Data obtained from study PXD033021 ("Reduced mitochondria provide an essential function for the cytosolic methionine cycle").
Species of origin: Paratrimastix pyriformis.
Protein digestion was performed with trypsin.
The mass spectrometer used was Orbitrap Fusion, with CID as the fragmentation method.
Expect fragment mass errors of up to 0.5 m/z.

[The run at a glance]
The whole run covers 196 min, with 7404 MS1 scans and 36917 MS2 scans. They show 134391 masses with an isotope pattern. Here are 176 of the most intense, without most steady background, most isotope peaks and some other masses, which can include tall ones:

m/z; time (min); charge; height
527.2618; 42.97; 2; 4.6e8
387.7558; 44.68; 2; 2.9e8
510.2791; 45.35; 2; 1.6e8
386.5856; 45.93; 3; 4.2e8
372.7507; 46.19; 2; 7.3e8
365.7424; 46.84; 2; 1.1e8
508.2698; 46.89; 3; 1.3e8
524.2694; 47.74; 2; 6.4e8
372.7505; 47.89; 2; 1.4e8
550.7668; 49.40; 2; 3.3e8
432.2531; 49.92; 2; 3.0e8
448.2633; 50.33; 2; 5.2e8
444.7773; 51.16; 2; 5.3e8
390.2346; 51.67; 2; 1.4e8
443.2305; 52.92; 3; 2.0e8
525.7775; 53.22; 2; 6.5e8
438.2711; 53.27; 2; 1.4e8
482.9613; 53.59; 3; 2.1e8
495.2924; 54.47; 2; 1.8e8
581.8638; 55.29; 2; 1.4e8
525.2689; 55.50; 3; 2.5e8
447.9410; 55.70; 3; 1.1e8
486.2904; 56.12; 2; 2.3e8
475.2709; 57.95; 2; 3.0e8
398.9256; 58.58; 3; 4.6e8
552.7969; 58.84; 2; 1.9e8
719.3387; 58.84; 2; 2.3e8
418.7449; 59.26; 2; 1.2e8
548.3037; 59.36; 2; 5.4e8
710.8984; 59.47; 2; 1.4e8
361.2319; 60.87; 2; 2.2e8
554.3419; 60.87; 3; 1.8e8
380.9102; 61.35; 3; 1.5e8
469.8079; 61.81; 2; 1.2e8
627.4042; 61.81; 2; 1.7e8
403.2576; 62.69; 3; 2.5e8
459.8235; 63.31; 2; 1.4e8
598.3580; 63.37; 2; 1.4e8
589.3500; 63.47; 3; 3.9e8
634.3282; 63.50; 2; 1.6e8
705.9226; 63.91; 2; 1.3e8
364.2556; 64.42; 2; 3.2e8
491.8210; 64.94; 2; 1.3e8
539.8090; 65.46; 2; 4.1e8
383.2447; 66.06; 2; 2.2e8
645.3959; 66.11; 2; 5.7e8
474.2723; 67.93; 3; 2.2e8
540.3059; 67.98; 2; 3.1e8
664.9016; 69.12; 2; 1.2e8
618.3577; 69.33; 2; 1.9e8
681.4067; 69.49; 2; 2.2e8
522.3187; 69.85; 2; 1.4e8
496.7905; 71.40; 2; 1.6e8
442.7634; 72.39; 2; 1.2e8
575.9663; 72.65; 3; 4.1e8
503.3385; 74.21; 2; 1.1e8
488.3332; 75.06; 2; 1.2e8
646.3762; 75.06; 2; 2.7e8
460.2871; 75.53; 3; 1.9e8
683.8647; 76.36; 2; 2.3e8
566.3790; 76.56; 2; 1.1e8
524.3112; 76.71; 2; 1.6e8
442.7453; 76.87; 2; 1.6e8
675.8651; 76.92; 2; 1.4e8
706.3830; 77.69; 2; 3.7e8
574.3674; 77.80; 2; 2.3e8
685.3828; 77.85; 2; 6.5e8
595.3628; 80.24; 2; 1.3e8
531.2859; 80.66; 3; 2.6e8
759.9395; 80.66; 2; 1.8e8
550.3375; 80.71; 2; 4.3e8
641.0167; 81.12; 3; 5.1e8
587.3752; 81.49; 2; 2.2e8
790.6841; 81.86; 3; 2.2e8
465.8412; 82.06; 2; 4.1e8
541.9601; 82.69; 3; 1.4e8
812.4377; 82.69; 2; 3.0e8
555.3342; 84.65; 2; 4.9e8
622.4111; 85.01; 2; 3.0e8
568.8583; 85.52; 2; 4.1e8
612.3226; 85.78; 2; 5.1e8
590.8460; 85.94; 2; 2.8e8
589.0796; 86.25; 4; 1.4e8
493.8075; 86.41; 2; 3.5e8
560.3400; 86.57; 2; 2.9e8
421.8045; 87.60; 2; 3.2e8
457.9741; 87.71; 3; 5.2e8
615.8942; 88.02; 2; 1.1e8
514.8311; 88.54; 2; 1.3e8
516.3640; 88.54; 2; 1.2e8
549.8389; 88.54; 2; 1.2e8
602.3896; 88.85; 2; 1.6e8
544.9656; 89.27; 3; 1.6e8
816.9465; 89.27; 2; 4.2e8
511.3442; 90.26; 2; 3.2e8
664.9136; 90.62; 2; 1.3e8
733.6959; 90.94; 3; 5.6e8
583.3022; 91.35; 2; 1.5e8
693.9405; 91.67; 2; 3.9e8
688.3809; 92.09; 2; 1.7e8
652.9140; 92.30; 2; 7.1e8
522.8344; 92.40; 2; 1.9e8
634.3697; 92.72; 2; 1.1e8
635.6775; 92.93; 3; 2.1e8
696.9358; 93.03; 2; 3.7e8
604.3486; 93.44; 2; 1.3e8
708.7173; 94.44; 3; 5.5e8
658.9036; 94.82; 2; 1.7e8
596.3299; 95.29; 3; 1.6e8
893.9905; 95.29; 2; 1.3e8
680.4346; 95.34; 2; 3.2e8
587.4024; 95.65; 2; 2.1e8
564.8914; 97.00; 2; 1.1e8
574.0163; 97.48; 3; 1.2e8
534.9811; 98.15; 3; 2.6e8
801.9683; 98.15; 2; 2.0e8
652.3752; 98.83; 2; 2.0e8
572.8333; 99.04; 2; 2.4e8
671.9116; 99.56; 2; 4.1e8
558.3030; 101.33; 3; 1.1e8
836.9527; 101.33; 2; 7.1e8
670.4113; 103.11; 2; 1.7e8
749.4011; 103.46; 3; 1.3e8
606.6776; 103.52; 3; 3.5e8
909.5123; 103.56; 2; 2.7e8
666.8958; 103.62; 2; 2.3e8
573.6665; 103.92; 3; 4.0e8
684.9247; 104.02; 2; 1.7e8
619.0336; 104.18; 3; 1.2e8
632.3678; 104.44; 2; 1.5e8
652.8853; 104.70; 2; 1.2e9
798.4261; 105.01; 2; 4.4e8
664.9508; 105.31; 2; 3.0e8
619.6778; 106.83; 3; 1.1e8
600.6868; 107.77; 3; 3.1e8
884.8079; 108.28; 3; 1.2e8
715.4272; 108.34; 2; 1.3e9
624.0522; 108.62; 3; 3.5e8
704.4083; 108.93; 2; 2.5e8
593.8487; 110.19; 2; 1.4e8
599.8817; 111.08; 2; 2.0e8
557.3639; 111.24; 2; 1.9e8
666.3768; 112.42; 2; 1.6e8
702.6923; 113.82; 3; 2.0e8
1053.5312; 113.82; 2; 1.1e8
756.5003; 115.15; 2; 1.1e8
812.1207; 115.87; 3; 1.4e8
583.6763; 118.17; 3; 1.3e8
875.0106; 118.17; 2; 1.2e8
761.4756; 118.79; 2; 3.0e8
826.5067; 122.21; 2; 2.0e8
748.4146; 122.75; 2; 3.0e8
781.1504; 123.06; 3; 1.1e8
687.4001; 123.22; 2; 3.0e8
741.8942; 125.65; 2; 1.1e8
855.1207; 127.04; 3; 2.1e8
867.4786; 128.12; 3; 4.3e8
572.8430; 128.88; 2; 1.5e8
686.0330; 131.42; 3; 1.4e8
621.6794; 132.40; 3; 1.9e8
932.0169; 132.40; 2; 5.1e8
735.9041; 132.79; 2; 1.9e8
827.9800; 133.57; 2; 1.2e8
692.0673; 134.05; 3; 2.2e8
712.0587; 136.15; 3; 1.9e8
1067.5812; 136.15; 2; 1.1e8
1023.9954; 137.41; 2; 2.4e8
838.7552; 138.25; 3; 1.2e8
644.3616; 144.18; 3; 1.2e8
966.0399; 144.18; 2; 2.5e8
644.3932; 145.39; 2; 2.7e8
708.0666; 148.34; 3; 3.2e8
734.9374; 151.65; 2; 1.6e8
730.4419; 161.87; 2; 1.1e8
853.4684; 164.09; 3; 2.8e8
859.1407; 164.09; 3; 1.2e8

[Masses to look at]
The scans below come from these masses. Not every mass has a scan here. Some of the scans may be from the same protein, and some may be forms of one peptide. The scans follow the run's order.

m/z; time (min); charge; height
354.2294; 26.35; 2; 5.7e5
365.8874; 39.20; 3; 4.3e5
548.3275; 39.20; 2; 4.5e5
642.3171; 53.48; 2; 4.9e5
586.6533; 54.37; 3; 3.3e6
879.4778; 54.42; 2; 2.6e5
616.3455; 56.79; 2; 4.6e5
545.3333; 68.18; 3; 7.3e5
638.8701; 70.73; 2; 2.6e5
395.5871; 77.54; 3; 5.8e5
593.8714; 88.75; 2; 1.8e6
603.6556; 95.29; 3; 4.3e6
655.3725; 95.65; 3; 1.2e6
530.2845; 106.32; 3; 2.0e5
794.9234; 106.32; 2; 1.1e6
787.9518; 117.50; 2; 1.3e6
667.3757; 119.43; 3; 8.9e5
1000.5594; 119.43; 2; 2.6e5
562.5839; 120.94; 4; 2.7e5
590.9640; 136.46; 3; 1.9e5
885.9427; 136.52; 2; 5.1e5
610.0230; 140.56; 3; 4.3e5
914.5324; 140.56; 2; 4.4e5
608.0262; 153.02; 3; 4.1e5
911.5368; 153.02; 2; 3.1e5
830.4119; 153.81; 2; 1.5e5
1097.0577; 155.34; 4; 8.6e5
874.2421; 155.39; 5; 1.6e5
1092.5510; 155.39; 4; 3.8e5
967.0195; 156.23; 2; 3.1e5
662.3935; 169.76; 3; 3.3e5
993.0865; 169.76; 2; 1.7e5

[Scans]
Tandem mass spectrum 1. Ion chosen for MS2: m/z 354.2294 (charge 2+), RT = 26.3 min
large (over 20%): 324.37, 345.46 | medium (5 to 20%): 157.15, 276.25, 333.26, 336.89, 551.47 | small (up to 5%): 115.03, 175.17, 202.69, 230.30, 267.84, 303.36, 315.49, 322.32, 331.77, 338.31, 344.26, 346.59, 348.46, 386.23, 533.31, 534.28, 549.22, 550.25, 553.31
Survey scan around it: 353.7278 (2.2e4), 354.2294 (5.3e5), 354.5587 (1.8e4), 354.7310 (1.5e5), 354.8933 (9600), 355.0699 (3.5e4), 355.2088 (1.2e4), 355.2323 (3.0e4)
Ions assigned: no assignments
Best hit: unassigned

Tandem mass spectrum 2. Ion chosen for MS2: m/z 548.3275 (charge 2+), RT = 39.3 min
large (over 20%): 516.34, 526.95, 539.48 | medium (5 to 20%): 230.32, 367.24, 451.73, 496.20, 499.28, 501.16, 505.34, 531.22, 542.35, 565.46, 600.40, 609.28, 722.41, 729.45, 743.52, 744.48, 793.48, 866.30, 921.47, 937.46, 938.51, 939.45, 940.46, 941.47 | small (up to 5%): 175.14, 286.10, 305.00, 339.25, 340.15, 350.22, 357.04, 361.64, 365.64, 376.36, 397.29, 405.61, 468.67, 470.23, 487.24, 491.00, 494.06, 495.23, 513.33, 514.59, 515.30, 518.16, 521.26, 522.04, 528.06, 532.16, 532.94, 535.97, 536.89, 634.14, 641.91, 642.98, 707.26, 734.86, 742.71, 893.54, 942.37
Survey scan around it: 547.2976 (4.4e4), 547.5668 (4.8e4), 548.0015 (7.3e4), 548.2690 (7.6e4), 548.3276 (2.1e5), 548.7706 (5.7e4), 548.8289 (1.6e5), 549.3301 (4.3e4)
Ions assigned: 539.48: prec-H2O²⁺, 496.20: b2, 600.40: y5, 722.41: b4, 729.45: y6, 609.28: b3, 921.47: b6, 793.48: b5, 367.24: b1, 175.14: y1, 487.24: y4, 339.25: a1, 286.10: y2-NH3, 893.54: a6
Best hit: [+229.1629]-HELIAQR
Certainty: firm, 99%
Close rivals: none
Source protein: Cilia- and flagella-associated protein 251 (PAPYR_10150, A0ABQ8U6I6)

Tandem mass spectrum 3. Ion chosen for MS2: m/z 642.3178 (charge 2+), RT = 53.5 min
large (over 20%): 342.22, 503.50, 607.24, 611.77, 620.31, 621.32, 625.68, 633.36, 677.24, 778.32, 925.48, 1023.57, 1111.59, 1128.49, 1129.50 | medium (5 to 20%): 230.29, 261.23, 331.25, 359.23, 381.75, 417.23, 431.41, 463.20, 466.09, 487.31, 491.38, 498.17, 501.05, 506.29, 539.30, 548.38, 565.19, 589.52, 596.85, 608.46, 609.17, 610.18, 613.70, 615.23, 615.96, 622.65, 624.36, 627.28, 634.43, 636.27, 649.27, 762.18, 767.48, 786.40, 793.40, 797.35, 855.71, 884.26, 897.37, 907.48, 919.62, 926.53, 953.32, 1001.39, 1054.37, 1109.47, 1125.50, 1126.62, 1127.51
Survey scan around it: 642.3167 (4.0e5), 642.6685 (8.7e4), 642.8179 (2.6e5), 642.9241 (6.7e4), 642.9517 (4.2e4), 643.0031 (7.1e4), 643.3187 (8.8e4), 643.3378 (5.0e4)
Ions assigned: 633.36: prec-H2O²⁺, 925.48: b6, 607.24: y5, 677.24: b4, 778.32: b5, 342.22: y3-NH3, 953.32: y8, 1109.47: b8, 506.29: y4, 359.23: y3, 926.53: b6 M+1, 897.37: a6, 331.25: b1, 793.40: y7, 548.38: b3, 649.27: a4, 463.20: a2, 491.38: b2
Best hit: [+229.1629]-TC[+57.0215]GETFPSR
Certainty: firm, 99%
Close rivals: none
Source protein: DnaJ subfamily C member 21 (PAPYR_7435, A0ABQ8UIN9)

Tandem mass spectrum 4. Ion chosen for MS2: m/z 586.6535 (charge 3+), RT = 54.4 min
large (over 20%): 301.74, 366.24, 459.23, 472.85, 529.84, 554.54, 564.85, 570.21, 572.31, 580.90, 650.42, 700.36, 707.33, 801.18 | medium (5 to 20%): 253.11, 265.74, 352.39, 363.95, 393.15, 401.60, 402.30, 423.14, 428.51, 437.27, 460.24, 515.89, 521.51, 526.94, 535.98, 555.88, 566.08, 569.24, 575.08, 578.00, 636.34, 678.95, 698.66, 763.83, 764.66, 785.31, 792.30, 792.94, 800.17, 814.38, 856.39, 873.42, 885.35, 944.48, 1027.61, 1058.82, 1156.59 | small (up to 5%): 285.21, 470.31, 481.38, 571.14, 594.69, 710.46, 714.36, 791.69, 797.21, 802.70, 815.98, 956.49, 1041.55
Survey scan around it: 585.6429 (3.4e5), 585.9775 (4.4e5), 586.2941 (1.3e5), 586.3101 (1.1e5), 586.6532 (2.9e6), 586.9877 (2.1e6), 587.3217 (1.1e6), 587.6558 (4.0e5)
Ions assigned: 529.84: b8²⁺, 580.90: prec-H2O³⁺, 459.23: y5, 650.42: b10²⁺, 366.24: b4²⁺, 301.74: b3²⁺, 707.33: b12²⁺, 472.85: b7²⁺, 700.36: y7, 569.24: y6-H2O, 437.27: b6²⁺, 792.30: b14²⁺, 814.38: y8, 678.95: b11²⁺, 785.31: b5-NH3, 885.35: y9, 763.83: b13²⁺, 402.30: y4, 1156.59: y12, 856.39: b6-NH3, 1027.61: y11, 460.24: y5 M+1, 636.34: y13²⁺, 944.48: b7, 873.42: b6, 956.49: y10
Best hit: [+229.1629]-TRDEAAANIQGGLGR
Certainty: firm, 99%
Close rivals: none
Source protein: SH3 domain-containing protein (PAPYR_3065, A0ABQ8UNQ7)

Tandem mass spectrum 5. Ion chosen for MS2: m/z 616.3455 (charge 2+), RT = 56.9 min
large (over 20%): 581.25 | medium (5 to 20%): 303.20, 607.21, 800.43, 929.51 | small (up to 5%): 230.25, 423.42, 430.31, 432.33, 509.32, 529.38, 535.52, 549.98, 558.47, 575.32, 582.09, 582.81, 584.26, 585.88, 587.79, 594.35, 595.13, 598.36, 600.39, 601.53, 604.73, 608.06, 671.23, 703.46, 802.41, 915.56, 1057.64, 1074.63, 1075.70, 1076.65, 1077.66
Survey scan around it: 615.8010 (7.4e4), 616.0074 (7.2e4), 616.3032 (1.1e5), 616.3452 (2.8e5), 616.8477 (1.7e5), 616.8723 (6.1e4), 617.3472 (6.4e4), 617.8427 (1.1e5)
Ions assigned: 607.21: prec-H2O²⁺, 929.51: b7, 800.43: b6, 303.20: y2, 671.23: b5, 432.33: y3, 529.38: b3
Best hit: [+229.1629]-SLVAAEEQR
Certainty: firm, 99%
Close rivals: none
Source protein: DnaJ subfamily C member 21 (PAPYR_7435, A0ABQ8UIN9)

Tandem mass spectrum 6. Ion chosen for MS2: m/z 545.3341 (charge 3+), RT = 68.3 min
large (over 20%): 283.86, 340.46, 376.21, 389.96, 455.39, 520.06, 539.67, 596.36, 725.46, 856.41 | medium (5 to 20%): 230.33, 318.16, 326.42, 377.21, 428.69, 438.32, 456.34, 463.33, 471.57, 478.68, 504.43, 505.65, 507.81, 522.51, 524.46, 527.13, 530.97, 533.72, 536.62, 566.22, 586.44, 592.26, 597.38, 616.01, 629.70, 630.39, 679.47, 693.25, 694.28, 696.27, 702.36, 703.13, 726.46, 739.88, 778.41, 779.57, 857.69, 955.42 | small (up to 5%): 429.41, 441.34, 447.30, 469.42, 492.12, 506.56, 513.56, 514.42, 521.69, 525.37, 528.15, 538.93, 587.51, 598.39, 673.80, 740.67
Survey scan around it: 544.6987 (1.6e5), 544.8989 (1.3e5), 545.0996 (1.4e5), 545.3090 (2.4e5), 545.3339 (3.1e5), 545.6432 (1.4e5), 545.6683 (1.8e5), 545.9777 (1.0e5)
Ions assigned: no assignments
Best hit: no peptide assigned

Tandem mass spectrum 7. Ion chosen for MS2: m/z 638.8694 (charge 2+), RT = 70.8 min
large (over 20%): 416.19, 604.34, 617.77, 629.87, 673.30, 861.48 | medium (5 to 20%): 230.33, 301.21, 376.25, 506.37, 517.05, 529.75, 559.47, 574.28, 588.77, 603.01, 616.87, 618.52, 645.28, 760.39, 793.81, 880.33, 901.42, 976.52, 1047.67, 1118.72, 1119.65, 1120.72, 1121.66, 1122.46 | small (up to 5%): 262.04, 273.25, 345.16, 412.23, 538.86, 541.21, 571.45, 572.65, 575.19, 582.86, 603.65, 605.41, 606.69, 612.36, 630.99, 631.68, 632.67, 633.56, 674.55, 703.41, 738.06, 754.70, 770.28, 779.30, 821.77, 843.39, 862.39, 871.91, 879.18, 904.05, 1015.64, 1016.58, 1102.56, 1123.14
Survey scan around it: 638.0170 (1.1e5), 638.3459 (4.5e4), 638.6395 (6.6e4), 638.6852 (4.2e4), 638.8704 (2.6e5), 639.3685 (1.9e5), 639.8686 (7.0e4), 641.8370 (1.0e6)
Ions assigned: 604.34: y3, 673.30: b5, 861.48: y6, 416.19: b2, 629.87: prec-H2O²⁺, 574.28: b4, 645.28: a5, 376.25: y1, 760.39: y5, 976.52: y7, 301.21: b1, 901.42: b7, 605.41: y3 M+1, 703.41: y4, 862.39: y6 M+1, 843.39: y6-H2O, 575.19: b4 M+1, 273.25: a1
Best hit: [+229.1629]-ADTGVPMK[+229.1629]
Certainty: firm, 99%
Close rivals: none
Source protein: Cilia- and flagella-associated protein 251 (PAPYR_10150, A0ABQ8U6I6)

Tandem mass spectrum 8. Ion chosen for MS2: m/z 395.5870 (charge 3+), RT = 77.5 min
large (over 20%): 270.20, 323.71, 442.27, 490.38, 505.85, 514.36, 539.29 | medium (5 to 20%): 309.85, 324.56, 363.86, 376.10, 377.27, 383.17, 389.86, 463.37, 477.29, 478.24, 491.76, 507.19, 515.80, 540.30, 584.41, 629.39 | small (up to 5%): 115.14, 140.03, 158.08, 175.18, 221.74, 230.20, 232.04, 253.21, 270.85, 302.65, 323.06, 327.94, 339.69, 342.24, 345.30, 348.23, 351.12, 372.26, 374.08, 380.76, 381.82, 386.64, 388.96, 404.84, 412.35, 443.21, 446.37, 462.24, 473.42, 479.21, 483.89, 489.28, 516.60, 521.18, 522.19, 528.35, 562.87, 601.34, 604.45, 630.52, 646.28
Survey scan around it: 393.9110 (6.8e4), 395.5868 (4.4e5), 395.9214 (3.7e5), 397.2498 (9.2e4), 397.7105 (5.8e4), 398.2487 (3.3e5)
Ions assigned: 323.71: b3²⁺, 539.29: y5, 270.20: y5²⁺, 490.38: b2, 505.85: b7²⁺, 442.27: y4, 389.86: prec-H2O³⁺, 629.39: b3-NH3, 377.27: b1, 477.29: b6²⁺, 540.30: y5 M+1, 345.30: y3, 372.26: b4²⁺, 404.84: y7²⁺, 221.74: y4²⁺, 443.21: y4 M+1, 175.18: y1, 158.08: y1-NH3, 630.52: b3-NH3 M+1
Best hit: [+229.1629]-FLRPPLGR
Certainty: firm, 99%
Close rivals: none
Source protein: Cation channel family protein (PAPYR_841, A0ABQ8UZM6)

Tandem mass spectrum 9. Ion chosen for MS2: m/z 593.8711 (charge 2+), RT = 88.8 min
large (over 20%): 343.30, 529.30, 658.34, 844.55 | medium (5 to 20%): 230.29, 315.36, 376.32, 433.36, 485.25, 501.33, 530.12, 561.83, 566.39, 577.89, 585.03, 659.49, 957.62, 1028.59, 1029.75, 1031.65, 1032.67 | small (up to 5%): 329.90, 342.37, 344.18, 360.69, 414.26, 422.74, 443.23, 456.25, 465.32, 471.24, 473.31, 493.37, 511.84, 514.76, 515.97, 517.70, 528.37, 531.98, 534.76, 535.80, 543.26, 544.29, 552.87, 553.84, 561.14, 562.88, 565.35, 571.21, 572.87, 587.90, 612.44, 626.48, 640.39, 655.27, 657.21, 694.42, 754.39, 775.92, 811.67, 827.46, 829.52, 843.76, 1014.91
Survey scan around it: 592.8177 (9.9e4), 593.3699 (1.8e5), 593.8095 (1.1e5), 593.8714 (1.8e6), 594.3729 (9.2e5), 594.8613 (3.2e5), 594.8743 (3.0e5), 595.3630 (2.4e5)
Ions assigned: no assignments
Best hit: unidentified

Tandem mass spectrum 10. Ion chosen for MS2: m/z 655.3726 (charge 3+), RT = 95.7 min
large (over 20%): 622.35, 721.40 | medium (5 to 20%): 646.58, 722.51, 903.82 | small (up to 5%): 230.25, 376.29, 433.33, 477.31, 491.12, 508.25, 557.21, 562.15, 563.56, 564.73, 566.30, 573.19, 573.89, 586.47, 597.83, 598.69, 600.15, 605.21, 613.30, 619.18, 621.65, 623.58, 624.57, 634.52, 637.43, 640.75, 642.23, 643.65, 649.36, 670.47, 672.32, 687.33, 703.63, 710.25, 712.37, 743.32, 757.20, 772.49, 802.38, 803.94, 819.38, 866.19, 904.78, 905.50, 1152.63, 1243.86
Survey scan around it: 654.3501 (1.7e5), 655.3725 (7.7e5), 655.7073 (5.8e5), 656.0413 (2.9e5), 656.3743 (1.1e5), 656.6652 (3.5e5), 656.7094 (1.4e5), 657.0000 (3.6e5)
Ions assigned: 622.35: b10²⁺, 721.40: y4, 722.51: y4 M+1, 564.73: b9²⁺, 477.31: y2, 1243.86: b10, 670.47: b4-NH3, 376.29: y1, 613.30: b10-H2O²⁺
Best hit: [+229.1629]-STLRPGVGMDPFTK[+229.1629]
Certainty: good, 90%
Close rivals: none
Source protein: Uncharacterized protein (PAPYR_5842, A0ABQ8UM70)

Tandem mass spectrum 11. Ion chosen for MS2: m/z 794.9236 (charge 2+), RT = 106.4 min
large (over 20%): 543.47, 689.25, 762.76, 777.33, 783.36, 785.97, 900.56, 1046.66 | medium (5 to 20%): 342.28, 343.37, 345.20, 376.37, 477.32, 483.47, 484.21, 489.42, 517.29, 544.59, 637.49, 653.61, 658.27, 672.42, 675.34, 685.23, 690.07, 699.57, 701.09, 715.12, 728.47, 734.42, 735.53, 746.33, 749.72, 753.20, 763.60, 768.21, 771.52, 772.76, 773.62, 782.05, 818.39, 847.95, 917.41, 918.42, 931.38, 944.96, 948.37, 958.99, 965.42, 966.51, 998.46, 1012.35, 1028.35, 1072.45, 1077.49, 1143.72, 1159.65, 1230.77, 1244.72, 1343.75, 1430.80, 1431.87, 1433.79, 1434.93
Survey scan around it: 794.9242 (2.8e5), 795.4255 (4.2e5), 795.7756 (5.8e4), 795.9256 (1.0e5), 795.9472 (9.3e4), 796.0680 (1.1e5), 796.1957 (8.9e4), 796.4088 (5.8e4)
Ions assigned: 543.47: y5, 1046.66: b8, 689.25: b5, 785.97: prec-H2O²⁺, 900.56: y8, 1244.72: y12, 818.39: b6, 771.52: y7, 345.20: b1, 1072.45: y10, 931.38: b7, 658.27: y6, 1230.77: b10, 1143.72: y11, 998.46: y9-NH3, 544.59: y5 M+1, 489.42: a3, 517.29: b3, 690.07: b5 M+1, 1028.35: b8-H2O, 342.28: y3-NH3, 1159.65: b9, 1343.75: b11
Best hit: [+229.1629]-DTAGDELDLALAR
Certainty: firm, 99%
Close rivals: none
Source protein: Cilia- and flagella-associated protein 251 (PAPYR_10150, A0ABQ8U6I6)

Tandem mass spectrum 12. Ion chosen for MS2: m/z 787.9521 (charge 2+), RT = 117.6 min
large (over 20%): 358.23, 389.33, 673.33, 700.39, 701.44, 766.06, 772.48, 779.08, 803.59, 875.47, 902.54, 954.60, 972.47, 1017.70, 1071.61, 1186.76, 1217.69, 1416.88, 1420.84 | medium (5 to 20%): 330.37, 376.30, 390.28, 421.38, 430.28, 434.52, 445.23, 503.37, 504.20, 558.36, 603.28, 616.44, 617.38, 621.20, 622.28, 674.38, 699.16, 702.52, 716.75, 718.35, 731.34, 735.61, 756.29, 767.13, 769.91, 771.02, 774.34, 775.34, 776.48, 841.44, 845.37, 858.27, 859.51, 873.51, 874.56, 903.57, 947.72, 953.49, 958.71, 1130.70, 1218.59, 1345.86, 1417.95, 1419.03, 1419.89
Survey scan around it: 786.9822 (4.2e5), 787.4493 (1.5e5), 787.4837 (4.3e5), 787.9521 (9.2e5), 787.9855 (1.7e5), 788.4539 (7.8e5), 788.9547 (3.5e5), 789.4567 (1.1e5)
Ions assigned: 902.54: y8, 673.33: b4, 779.08: prec-H2O²⁺, 1186.76: b9, 389.33: y3, 1217.69: y11, 1017.70: y9, 772.48: b5, 954.60: b7-H2O, 972.47: b7, 803.59: y7, 1071.61: b8, 358.23: b1, 859.51: b6, 841.44: b6-H2O, 445.23: b2, 1130.70: y10, 558.36: b3, 903.57: y8 M+1, 330.37: a1, 674.38: b4 M+1, 603.28: y5, 390.28: y3 M+1, 1218.59: y11 M+1
Best hit: [+229.1629]-QSIDVSIVDTLR
Certainty: firm, 99%
Close rivals: none
Source protein: Adhesin domain-containing protein (PAPYR_2021, A0ABQ8USE1)

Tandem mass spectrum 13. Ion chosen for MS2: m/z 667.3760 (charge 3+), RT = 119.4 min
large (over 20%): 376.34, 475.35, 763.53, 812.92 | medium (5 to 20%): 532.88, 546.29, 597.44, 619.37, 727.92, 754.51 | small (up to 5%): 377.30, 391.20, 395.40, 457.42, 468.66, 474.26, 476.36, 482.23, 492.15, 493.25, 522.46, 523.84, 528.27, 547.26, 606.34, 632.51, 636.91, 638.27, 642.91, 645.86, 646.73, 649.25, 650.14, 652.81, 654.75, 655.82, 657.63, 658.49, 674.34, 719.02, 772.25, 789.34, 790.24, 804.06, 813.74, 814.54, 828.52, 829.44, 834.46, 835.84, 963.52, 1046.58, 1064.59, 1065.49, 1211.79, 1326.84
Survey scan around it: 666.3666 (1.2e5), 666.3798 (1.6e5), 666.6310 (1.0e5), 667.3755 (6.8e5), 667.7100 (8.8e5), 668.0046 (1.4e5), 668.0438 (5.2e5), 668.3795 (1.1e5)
Ions assigned: 763.53: b11²⁺, 475.35: y2, 376.34: y1, 812.92: b12²⁺, 597.44: b8-H2O²⁺, 546.29: y3, 727.92: b10²⁺, 532.88: b7²⁺, 619.37: b3, 754.51: b11-H2O²⁺, 963.52: b6, 523.84: b7-H2O²⁺, 789.34: y5, 476.36: y2 M+1, 606.34: b8²⁺, 1064.59: b7, 719.02: b10-H2O²⁺, 377.30: y1 M+1, 654.75: b9-H2O²⁺, 804.06: b12-H2O²⁺, 834.46: b5, 547.26: y3 M+1, 1065.49: b7 M+1, 790.24: y5 M+1
Best hit: [+229.1629]-LYISQETFDQAVK[+229.1629]
Certainty: firm, 99%
Close rivals: none
Source protein: Uncharacterized protein (PAPYR_4159, A0ABQ8UP12)

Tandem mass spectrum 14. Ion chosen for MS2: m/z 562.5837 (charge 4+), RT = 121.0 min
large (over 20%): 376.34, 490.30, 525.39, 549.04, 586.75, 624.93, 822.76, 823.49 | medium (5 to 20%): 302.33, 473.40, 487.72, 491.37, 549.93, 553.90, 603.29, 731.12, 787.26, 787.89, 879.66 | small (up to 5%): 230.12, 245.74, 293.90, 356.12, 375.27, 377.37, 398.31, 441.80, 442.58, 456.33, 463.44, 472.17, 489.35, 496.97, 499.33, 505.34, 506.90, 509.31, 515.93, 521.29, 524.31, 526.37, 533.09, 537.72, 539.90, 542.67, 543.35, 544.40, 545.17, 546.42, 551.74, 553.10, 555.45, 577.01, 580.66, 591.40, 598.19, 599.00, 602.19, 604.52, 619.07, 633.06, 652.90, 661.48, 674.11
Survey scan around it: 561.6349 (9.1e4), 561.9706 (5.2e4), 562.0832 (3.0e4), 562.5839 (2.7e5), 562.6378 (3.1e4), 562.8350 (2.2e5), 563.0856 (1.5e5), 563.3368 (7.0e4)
Ions assigned: no assignments
Best hit: none found

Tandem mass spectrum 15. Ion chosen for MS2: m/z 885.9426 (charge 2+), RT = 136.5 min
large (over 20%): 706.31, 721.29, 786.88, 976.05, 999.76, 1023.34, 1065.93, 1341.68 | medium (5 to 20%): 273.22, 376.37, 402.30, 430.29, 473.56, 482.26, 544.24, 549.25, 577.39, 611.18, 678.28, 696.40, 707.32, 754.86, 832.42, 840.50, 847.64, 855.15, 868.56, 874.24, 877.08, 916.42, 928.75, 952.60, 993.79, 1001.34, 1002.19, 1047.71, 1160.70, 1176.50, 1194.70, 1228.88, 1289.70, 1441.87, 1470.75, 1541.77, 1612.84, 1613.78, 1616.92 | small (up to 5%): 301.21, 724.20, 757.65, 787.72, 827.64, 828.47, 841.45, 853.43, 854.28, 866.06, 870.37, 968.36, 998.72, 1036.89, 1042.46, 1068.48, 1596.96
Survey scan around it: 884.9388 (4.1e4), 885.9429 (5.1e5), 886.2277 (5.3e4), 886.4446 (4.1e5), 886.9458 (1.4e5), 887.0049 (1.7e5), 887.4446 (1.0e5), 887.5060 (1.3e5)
Ions assigned: 706.31: b4, 1341.68: y10, 1047.71: b7, 877.08: prec-H2O²⁺, 1289.70: b9, 430.29: b2, 1194.70: y9, 577.39: b3, 1470.75: y11, 916.42: b6, 1160.70: b8, 482.26: y3, 402.30: a2, 549.25: a3, 611.18: y4, 273.22: a1, 301.21: b1, 1596.96: b11
Best hit: [+229.1629]-AEFEPLMIEC[+57.0215]FR
Certainty: firm, 99%
Close rivals: none
Source protein: Cation channel family protein (PAPYR_841, A0ABQ8UZM6)

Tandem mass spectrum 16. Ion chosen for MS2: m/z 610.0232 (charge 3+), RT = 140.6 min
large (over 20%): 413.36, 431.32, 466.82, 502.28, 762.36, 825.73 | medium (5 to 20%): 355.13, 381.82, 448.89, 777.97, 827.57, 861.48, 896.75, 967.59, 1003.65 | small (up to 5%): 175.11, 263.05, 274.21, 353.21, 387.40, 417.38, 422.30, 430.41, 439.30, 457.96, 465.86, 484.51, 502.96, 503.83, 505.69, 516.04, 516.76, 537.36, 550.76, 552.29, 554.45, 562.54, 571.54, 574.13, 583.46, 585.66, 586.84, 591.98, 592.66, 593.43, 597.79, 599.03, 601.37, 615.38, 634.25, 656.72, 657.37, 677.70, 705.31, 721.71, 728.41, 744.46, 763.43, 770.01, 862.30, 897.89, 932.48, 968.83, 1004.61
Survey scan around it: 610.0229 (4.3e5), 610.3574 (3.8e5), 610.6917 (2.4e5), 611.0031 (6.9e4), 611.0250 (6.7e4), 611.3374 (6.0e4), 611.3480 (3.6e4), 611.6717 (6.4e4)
Ions assigned: 466.82: b8²⁺, 825.73: y7, 502.28: b9²⁺, 431.32: b7²⁺, 413.36: y7²⁺, 762.36: b6, 896.75: y8, 967.59: y9, 1003.65: b9, 827.57: b15²⁺, 861.48: b7, 448.89: y8²⁺, 777.97: b14²⁺, 484.51: y9²⁺, 932.48: b8, 615.38: y5, 763.43: b6 M+1, 274.21: y2, 597.79: y12²⁺, 550.76: b10²⁺, 705.31: b5, 1004.61: b9 M+1, 634.25: b4, 175.11: y1, 862.30: b7 M+1, 897.89: y8 M+1
Best hit: [+229.1629]-AFGEAGVAAPLVELVR
Certainty: firm, 99%
Close rivals: none
Source protein: Uncharacterized protein (PAPYR_4855, A0ABQ8UMS7)

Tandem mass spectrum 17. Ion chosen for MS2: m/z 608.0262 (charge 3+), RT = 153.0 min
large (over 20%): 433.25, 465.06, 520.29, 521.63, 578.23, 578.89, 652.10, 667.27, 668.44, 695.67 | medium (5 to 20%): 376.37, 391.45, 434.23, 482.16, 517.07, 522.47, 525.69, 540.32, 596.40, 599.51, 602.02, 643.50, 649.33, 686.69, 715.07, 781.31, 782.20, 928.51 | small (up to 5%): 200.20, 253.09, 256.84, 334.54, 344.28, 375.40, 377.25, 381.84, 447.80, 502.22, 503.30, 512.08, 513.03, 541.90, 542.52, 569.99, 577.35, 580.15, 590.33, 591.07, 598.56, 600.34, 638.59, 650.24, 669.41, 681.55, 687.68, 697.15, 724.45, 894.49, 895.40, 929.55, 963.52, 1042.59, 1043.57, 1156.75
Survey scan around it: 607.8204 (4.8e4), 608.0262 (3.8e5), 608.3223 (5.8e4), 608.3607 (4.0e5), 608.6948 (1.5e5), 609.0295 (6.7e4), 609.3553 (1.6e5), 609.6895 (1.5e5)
Ions assigned: 578.23: b8²⁺ or y8²⁺, 652.10: b9²⁺, 695.67: b10²⁺, 520.29: y3, 433.25: y2, 667.27: y4, 521.63: y7²⁺ or b7²⁺, 465.06: b6²⁺, 434.23: y2 M+1, 376.37: y1, 715.07: b11-H2O²⁺, 781.31: b5, 686.69: b10-H2O²⁺, 649.33: y4-H2O, 928.51: b6, 782.20: b5 M+1, 540.32: b3, 1042.59: b7, 894.49: y6, 929.55: b6 M+1, 447.80: y6²⁺, 650.24: y4-H2O M+1, 377.25: y1 M+1, 344.28: b1, 503.30: y3-NH3, 502.22: y3-H2O
Best hit: [+229.1629]-NPVQLFNLFSGK[+229.1629]
Certainty: firm, 99%
Close rivals: none
Source protein: 7-dehydrocholesterol reductase (PAPYR_1537, A0ABQ8UTK4)

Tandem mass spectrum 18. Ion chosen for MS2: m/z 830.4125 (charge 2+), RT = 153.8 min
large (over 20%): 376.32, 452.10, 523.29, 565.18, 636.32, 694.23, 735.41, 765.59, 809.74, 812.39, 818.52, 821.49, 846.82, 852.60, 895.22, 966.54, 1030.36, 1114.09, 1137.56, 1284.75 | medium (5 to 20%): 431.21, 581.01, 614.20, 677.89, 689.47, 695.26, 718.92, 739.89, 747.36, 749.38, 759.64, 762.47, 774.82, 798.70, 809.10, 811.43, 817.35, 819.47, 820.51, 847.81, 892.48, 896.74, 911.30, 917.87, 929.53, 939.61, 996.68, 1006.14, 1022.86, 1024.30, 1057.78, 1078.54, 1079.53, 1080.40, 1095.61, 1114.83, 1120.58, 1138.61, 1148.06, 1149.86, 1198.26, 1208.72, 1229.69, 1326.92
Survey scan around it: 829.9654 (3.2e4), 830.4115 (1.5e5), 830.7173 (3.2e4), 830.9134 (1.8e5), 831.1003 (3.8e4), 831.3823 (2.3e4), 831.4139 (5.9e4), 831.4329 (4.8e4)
Ions assigned: 376.32: y1, 523.29: y2, 821.49: prec-H2O²⁺, 1284.75: b10, 636.32: y3, 1137.56: b9, 565.18: b4, 765.59: y4, 452.10: b3, 895.22: b7, 966.54: y6, 852.60: y5, 694.23: b5, 1095.61: y7, 747.36: y4-H2O, 1138.61: b9 M+1, 1024.30: b8, 1208.72: y8, 695.26: b5 M+1, 1078.54: y7-NH3
Best hit: [+42.0106]-M[+15.9949]DFLENSELFK[+229.1629]
Certainty: firm, 99%
Close rivals: none
Source protein: Adhesin domain-containing protein (PAPYR_2021, A0ABQ8USE1)

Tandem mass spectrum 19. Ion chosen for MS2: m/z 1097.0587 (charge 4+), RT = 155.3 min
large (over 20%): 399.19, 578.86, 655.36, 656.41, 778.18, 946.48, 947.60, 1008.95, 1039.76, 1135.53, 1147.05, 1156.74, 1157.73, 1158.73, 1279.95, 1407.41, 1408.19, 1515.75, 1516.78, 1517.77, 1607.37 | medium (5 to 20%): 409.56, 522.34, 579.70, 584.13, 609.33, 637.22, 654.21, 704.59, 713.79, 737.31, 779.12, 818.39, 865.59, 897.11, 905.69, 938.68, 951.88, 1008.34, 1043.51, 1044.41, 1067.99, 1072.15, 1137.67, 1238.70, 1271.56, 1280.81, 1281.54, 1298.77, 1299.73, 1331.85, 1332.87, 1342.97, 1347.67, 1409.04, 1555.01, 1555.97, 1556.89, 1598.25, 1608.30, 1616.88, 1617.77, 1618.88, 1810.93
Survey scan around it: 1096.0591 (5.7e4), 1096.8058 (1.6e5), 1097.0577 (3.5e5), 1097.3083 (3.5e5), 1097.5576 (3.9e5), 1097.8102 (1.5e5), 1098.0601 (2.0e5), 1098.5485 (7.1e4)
Ions assigned: 1156.74: b9, 1157.73: b9 M+1, 946.48: b7, 655.36: y6 or b5, 578.86: b9²⁺, 1516.78: y14 M+1, 1515.75: y14, 818.39: b6, 1616.88: y15, 1043.51: b8
Best hit: [+229.1629]-SAPVAYQPIPTAEPSAPPM[+15.9949]GVPAEYTPSPSSYNQPQVQAL picked at isotope +2
Certainty: tentative, 60%
Close rivals: [+229.1629]-SAPVAYQPIPTAEPSAPPM[+15.9949]GVPAEYTPSPSSYN[+0.9840]QPQVQAL picked at isotope +1 (speculative, 10%); [+229.1629]-SAPVAYQPIPTAEPSAPPM[+15.9949]GVPAEYTPSPSSYNQPQVQ[+0.9840]AL picked at isotope +1 (speculative, 10%); [+229.1629]-SAPVAYQPIPTAEPSAPPM[+15.9949]GVPAEYTPSPSSYNQPQ[+0.9840]VQAL picked at isotope +1 (speculative, 10%); something unlisted (speculative, 10%)
Source protein: Solute carrier family 35 member F6 (PAPYR_10365, A0ABQ8U679)

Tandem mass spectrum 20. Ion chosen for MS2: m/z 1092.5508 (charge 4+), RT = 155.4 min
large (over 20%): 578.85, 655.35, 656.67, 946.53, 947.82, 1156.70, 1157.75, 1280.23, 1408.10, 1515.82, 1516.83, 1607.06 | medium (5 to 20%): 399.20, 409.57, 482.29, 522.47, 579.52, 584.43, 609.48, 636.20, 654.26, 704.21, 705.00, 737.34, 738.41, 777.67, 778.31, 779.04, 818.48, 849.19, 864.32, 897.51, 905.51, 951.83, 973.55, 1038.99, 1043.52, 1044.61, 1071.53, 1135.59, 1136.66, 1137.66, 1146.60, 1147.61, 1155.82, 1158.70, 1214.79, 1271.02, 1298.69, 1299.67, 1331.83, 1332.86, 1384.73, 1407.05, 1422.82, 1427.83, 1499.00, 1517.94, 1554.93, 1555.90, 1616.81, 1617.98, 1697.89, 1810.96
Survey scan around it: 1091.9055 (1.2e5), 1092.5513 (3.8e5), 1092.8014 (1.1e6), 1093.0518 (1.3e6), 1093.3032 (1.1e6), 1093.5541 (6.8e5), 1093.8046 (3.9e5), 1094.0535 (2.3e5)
Ions assigned: 1156.70: b9, 1157.75: b9 M+1, 946.53: b7, 655.35: y6 or b5, 1515.82: y14, 1516.83: y14 M+1, 578.85: b9²⁺, 1554.93: b13, 818.48: b6, 1555.90: b13 M+1, 1043.52: b8 or y9-NH3, 522.47: b8²⁺, 584.43: b4, 1331.83: y12, 1616.81: y15, 905.51: b16²⁺, 897.51: y8
Best hit: [+229.1629]-SAPVAYQPIPTAEPSAPPMGVPAEYTPSPSSYNQPQVQAL
Certainty: good, 90%
Close rivals: none
Source protein: Solute carrier family 35 member F6 (PAPYR_10365, A0ABQ8U679)

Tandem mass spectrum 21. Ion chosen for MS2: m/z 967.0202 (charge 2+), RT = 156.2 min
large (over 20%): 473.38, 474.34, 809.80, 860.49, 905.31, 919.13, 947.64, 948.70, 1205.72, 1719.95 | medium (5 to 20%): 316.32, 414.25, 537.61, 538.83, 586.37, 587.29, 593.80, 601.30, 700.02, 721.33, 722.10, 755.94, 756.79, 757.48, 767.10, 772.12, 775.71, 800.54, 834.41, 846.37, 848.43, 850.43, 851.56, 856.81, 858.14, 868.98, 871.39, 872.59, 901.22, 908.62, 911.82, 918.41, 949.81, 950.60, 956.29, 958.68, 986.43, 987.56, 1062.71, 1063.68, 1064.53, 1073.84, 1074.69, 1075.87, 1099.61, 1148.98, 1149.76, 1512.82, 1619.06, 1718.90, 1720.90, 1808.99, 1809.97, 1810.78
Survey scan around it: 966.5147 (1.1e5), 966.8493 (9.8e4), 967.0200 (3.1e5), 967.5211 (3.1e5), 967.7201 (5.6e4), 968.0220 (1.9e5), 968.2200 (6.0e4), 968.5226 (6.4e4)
Ions assigned: no assignments
Best hit: unknown

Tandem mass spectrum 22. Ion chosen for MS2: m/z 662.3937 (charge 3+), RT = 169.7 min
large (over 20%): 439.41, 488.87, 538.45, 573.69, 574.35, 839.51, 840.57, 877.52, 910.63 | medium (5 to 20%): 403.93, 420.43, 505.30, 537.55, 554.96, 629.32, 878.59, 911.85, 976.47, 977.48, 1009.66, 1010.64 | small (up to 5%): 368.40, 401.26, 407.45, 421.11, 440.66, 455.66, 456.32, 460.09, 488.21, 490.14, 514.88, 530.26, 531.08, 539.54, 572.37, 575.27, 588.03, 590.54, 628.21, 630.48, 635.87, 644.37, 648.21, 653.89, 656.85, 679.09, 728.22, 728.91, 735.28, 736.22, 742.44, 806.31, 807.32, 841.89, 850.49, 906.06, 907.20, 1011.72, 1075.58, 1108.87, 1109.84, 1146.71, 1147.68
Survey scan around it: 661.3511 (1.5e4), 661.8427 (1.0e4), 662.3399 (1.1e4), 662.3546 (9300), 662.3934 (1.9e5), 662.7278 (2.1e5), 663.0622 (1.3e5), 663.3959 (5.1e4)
Ions assigned: 538.45: b9²⁺, 488.87: b8²⁺, 839.51: y7, 573.69: b10²⁺, 840.57: y7 M+1, 439.41: b7²⁺, 910.63: y8, 877.52: b7, 1009.66: y9, 420.43: y7²⁺, 403.93: b6²⁺, 878.59: b7 M+1, 505.30: y9²⁺, 554.96: y10²⁺, 629.32: y5, 976.47: b8, 735.28: b5, 1108.87: y10, 530.26: y4, 806.31: b6, 1146.71: b10, 679.09: b12²⁺, 906.06: b16²⁺, 1075.58: b9, 590.54: y11²⁺, 1109.84: y10 M+1, 630.48: y5 M+1, 736.22: b5 M+1, 531.08: y4 M+1
Best hit: [+229.1629]-TAFGEAAVVAPLVELLR
Certainty: firm, 99%
Close rivals: none
Source protein: Uncharacterized protein (PAPYR_4855, A0ABQ8UMS7)

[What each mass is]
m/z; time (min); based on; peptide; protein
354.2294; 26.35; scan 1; unknown; -
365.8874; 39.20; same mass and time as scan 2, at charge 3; [+229.1629]-HELIAQR; Cilia- and flagella-associated protein 251 (A0ABQ8U6I6)
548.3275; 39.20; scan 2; [+229.1629]-HELIAQR; Cilia- and flagella-associated protein 251 (A0ABQ8U6I6)
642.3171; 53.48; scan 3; [+229.1629]-TC[+57.0215]GETFPSR; DnaJ subfamily C member 21 (A0ABQ8UIN9)
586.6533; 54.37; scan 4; [+229.1629]-TRDEAAANIQGGLGR; SH3 domain-containing protein (A0ABQ8UNQ7)
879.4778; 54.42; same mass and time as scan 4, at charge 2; [+229.1629]-TRDEAAANIQGGLGR; SH3 domain-containing protein (A0ABQ8UNQ7)
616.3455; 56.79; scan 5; [+229.1629]-SLVAAEEQR; DnaJ subfamily C member 21 (A0ABQ8UIN9)
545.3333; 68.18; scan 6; unknown; -
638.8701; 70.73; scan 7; [+229.1629]-ADTGVPMK[+229.1629]; Cilia- and flagella-associated protein 251 (A0ABQ8U6I6)
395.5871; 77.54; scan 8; [+229.1629]-FLRPPLGR; Cation channel family protein (A0ABQ8UZM6)
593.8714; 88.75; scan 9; unknown; -
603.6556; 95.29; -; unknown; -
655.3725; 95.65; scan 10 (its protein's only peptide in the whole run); [+229.1629]-STLRPGVGMDPFTK[+229.1629]; Uncharacterized protein (A0ABQ8UM70) (rests on one peptide)
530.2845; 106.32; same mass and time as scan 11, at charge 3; [+229.1629]-DTAGDELDLALAR; Cilia- and flagella-associated protein 251 (A0ABQ8U6I6)
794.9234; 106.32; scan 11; [+229.1629]-DTAGDELDLALAR; Cilia- and flagella-associated protein 251 (A0ABQ8U6I6)
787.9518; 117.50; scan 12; [+229.1629]-QSIDVSIVDTLR; Adhesin domain-containing protein (A0ABQ8USE1)
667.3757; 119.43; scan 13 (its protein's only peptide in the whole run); [+229.1629]-LYISQETFDQAVK[+229.1629]; Uncharacterized protein (A0ABQ8UP12) (rests on one peptide)
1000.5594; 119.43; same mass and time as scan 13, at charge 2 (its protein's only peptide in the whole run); [+229.1629]-LYISQETFDQAVK[+229.1629]; Uncharacterized protein (A0ABQ8UP12) (rests on one peptide)
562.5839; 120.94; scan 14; unknown; -
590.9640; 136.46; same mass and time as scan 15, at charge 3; [+229.1629]-AEFEPLMIEC[+57.0215]FR; Cation channel family protein (A0ABQ8UZM6)
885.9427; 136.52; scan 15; [+229.1629]-AEFEPLMIEC[+57.0215]FR; Cation channel family protein (A0ABQ8UZM6)
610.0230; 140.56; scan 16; [+229.1629]-AFGEAGVAAPLVELVR; Uncharacterized protein (A0ABQ8UMS7)
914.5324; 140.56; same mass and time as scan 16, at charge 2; [+229.1629]-AFGEAGVAAPLVELVR; Uncharacterized protein (A0ABQ8UMS7)
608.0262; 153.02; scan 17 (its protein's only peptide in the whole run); [+229.1629]-NPVQLFNLFSGK[+229.1629]; 7-dehydrocholesterol reductase (A0ABQ8UTK4) (rests on one peptide)
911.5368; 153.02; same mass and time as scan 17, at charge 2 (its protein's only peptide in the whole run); [+229.1629]-NPVQLFNLFSGK[+229.1629]; 7-dehydrocholesterol reductase (A0ABQ8UTK4) (rests on one peptide)
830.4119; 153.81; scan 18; [+42.0106]-M[+15.9949]DFLENSELFK[+229.1629]; Adhesin domain-containing protein (A0ABQ8USE1)
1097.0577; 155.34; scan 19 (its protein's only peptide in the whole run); [+229.1629]-SAPVAYQPIPTAEPSAPPM[+15.9949]GVPAEYTPSPSSYNQPQVQAL picked at isotope +2 (uncertain); Solute carrier family 35 member F6 (A0ABQ8U679) (rests on one peptide)
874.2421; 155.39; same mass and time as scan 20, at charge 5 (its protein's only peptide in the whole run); [+229.1629]-SAPVAYQPIPTAEPSAPPMGVPAEYTPSPSSYNQPQVQAL; Solute carrier family 35 member F6 (A0ABQ8U679) (rests on one peptide)
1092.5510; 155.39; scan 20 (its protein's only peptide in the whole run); [+229.1629]-SAPVAYQPIPTAEPSAPPMGVPAEYTPSPSSYNQPQVQAL; Solute carrier family 35 member F6 (A0ABQ8U679) (rests on one peptide)
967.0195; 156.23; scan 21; unknown; -
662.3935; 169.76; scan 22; [+229.1629]-TAFGEAAVVAPLVELLR; Uncharacterized protein (A0ABQ8UMS7)
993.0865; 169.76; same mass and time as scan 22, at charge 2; [+229.1629]-TAFGEAAVVAPLVELLR; Uncharacterized protein (A0ABQ8UMS7)

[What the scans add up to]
- Scans 2, 7 and 11: 3 peptides of Cilia- and flagella-associated protein 251 (PAPYR_10150, A0ABQ8U6I6). These scans cover residues 89-96, 379-391 and 519-525 of its 667 residues.
- Scans 3 and 5: 2 peptides of DnaJ subfamily C member 21 (PAPYR_7435, A0ABQ8UIN9). These scans cover residues 290-298 and 807-815 of its 907 residues.
- Scans 8 and 15: 2 peptides of Cation channel family protein (PAPYR_841, A0ABQ8UZM6). These scans cover residues 468-475 and 669-680 of its 2857 residues.
- Scans 12 and 18: 2 peptides of Adhesin domain-containing protein (PAPYR_2021, A0ABQ8USE1). These scans cover residues 1-11 and 24-35 of its 451 residues.
- Scans 16 and 22: 2 peptides of Uncharacterized protein (PAPYR_4855, A0ABQ8UMS7). These scans cover residues 489-505 and 587-602 of its 1039 residues.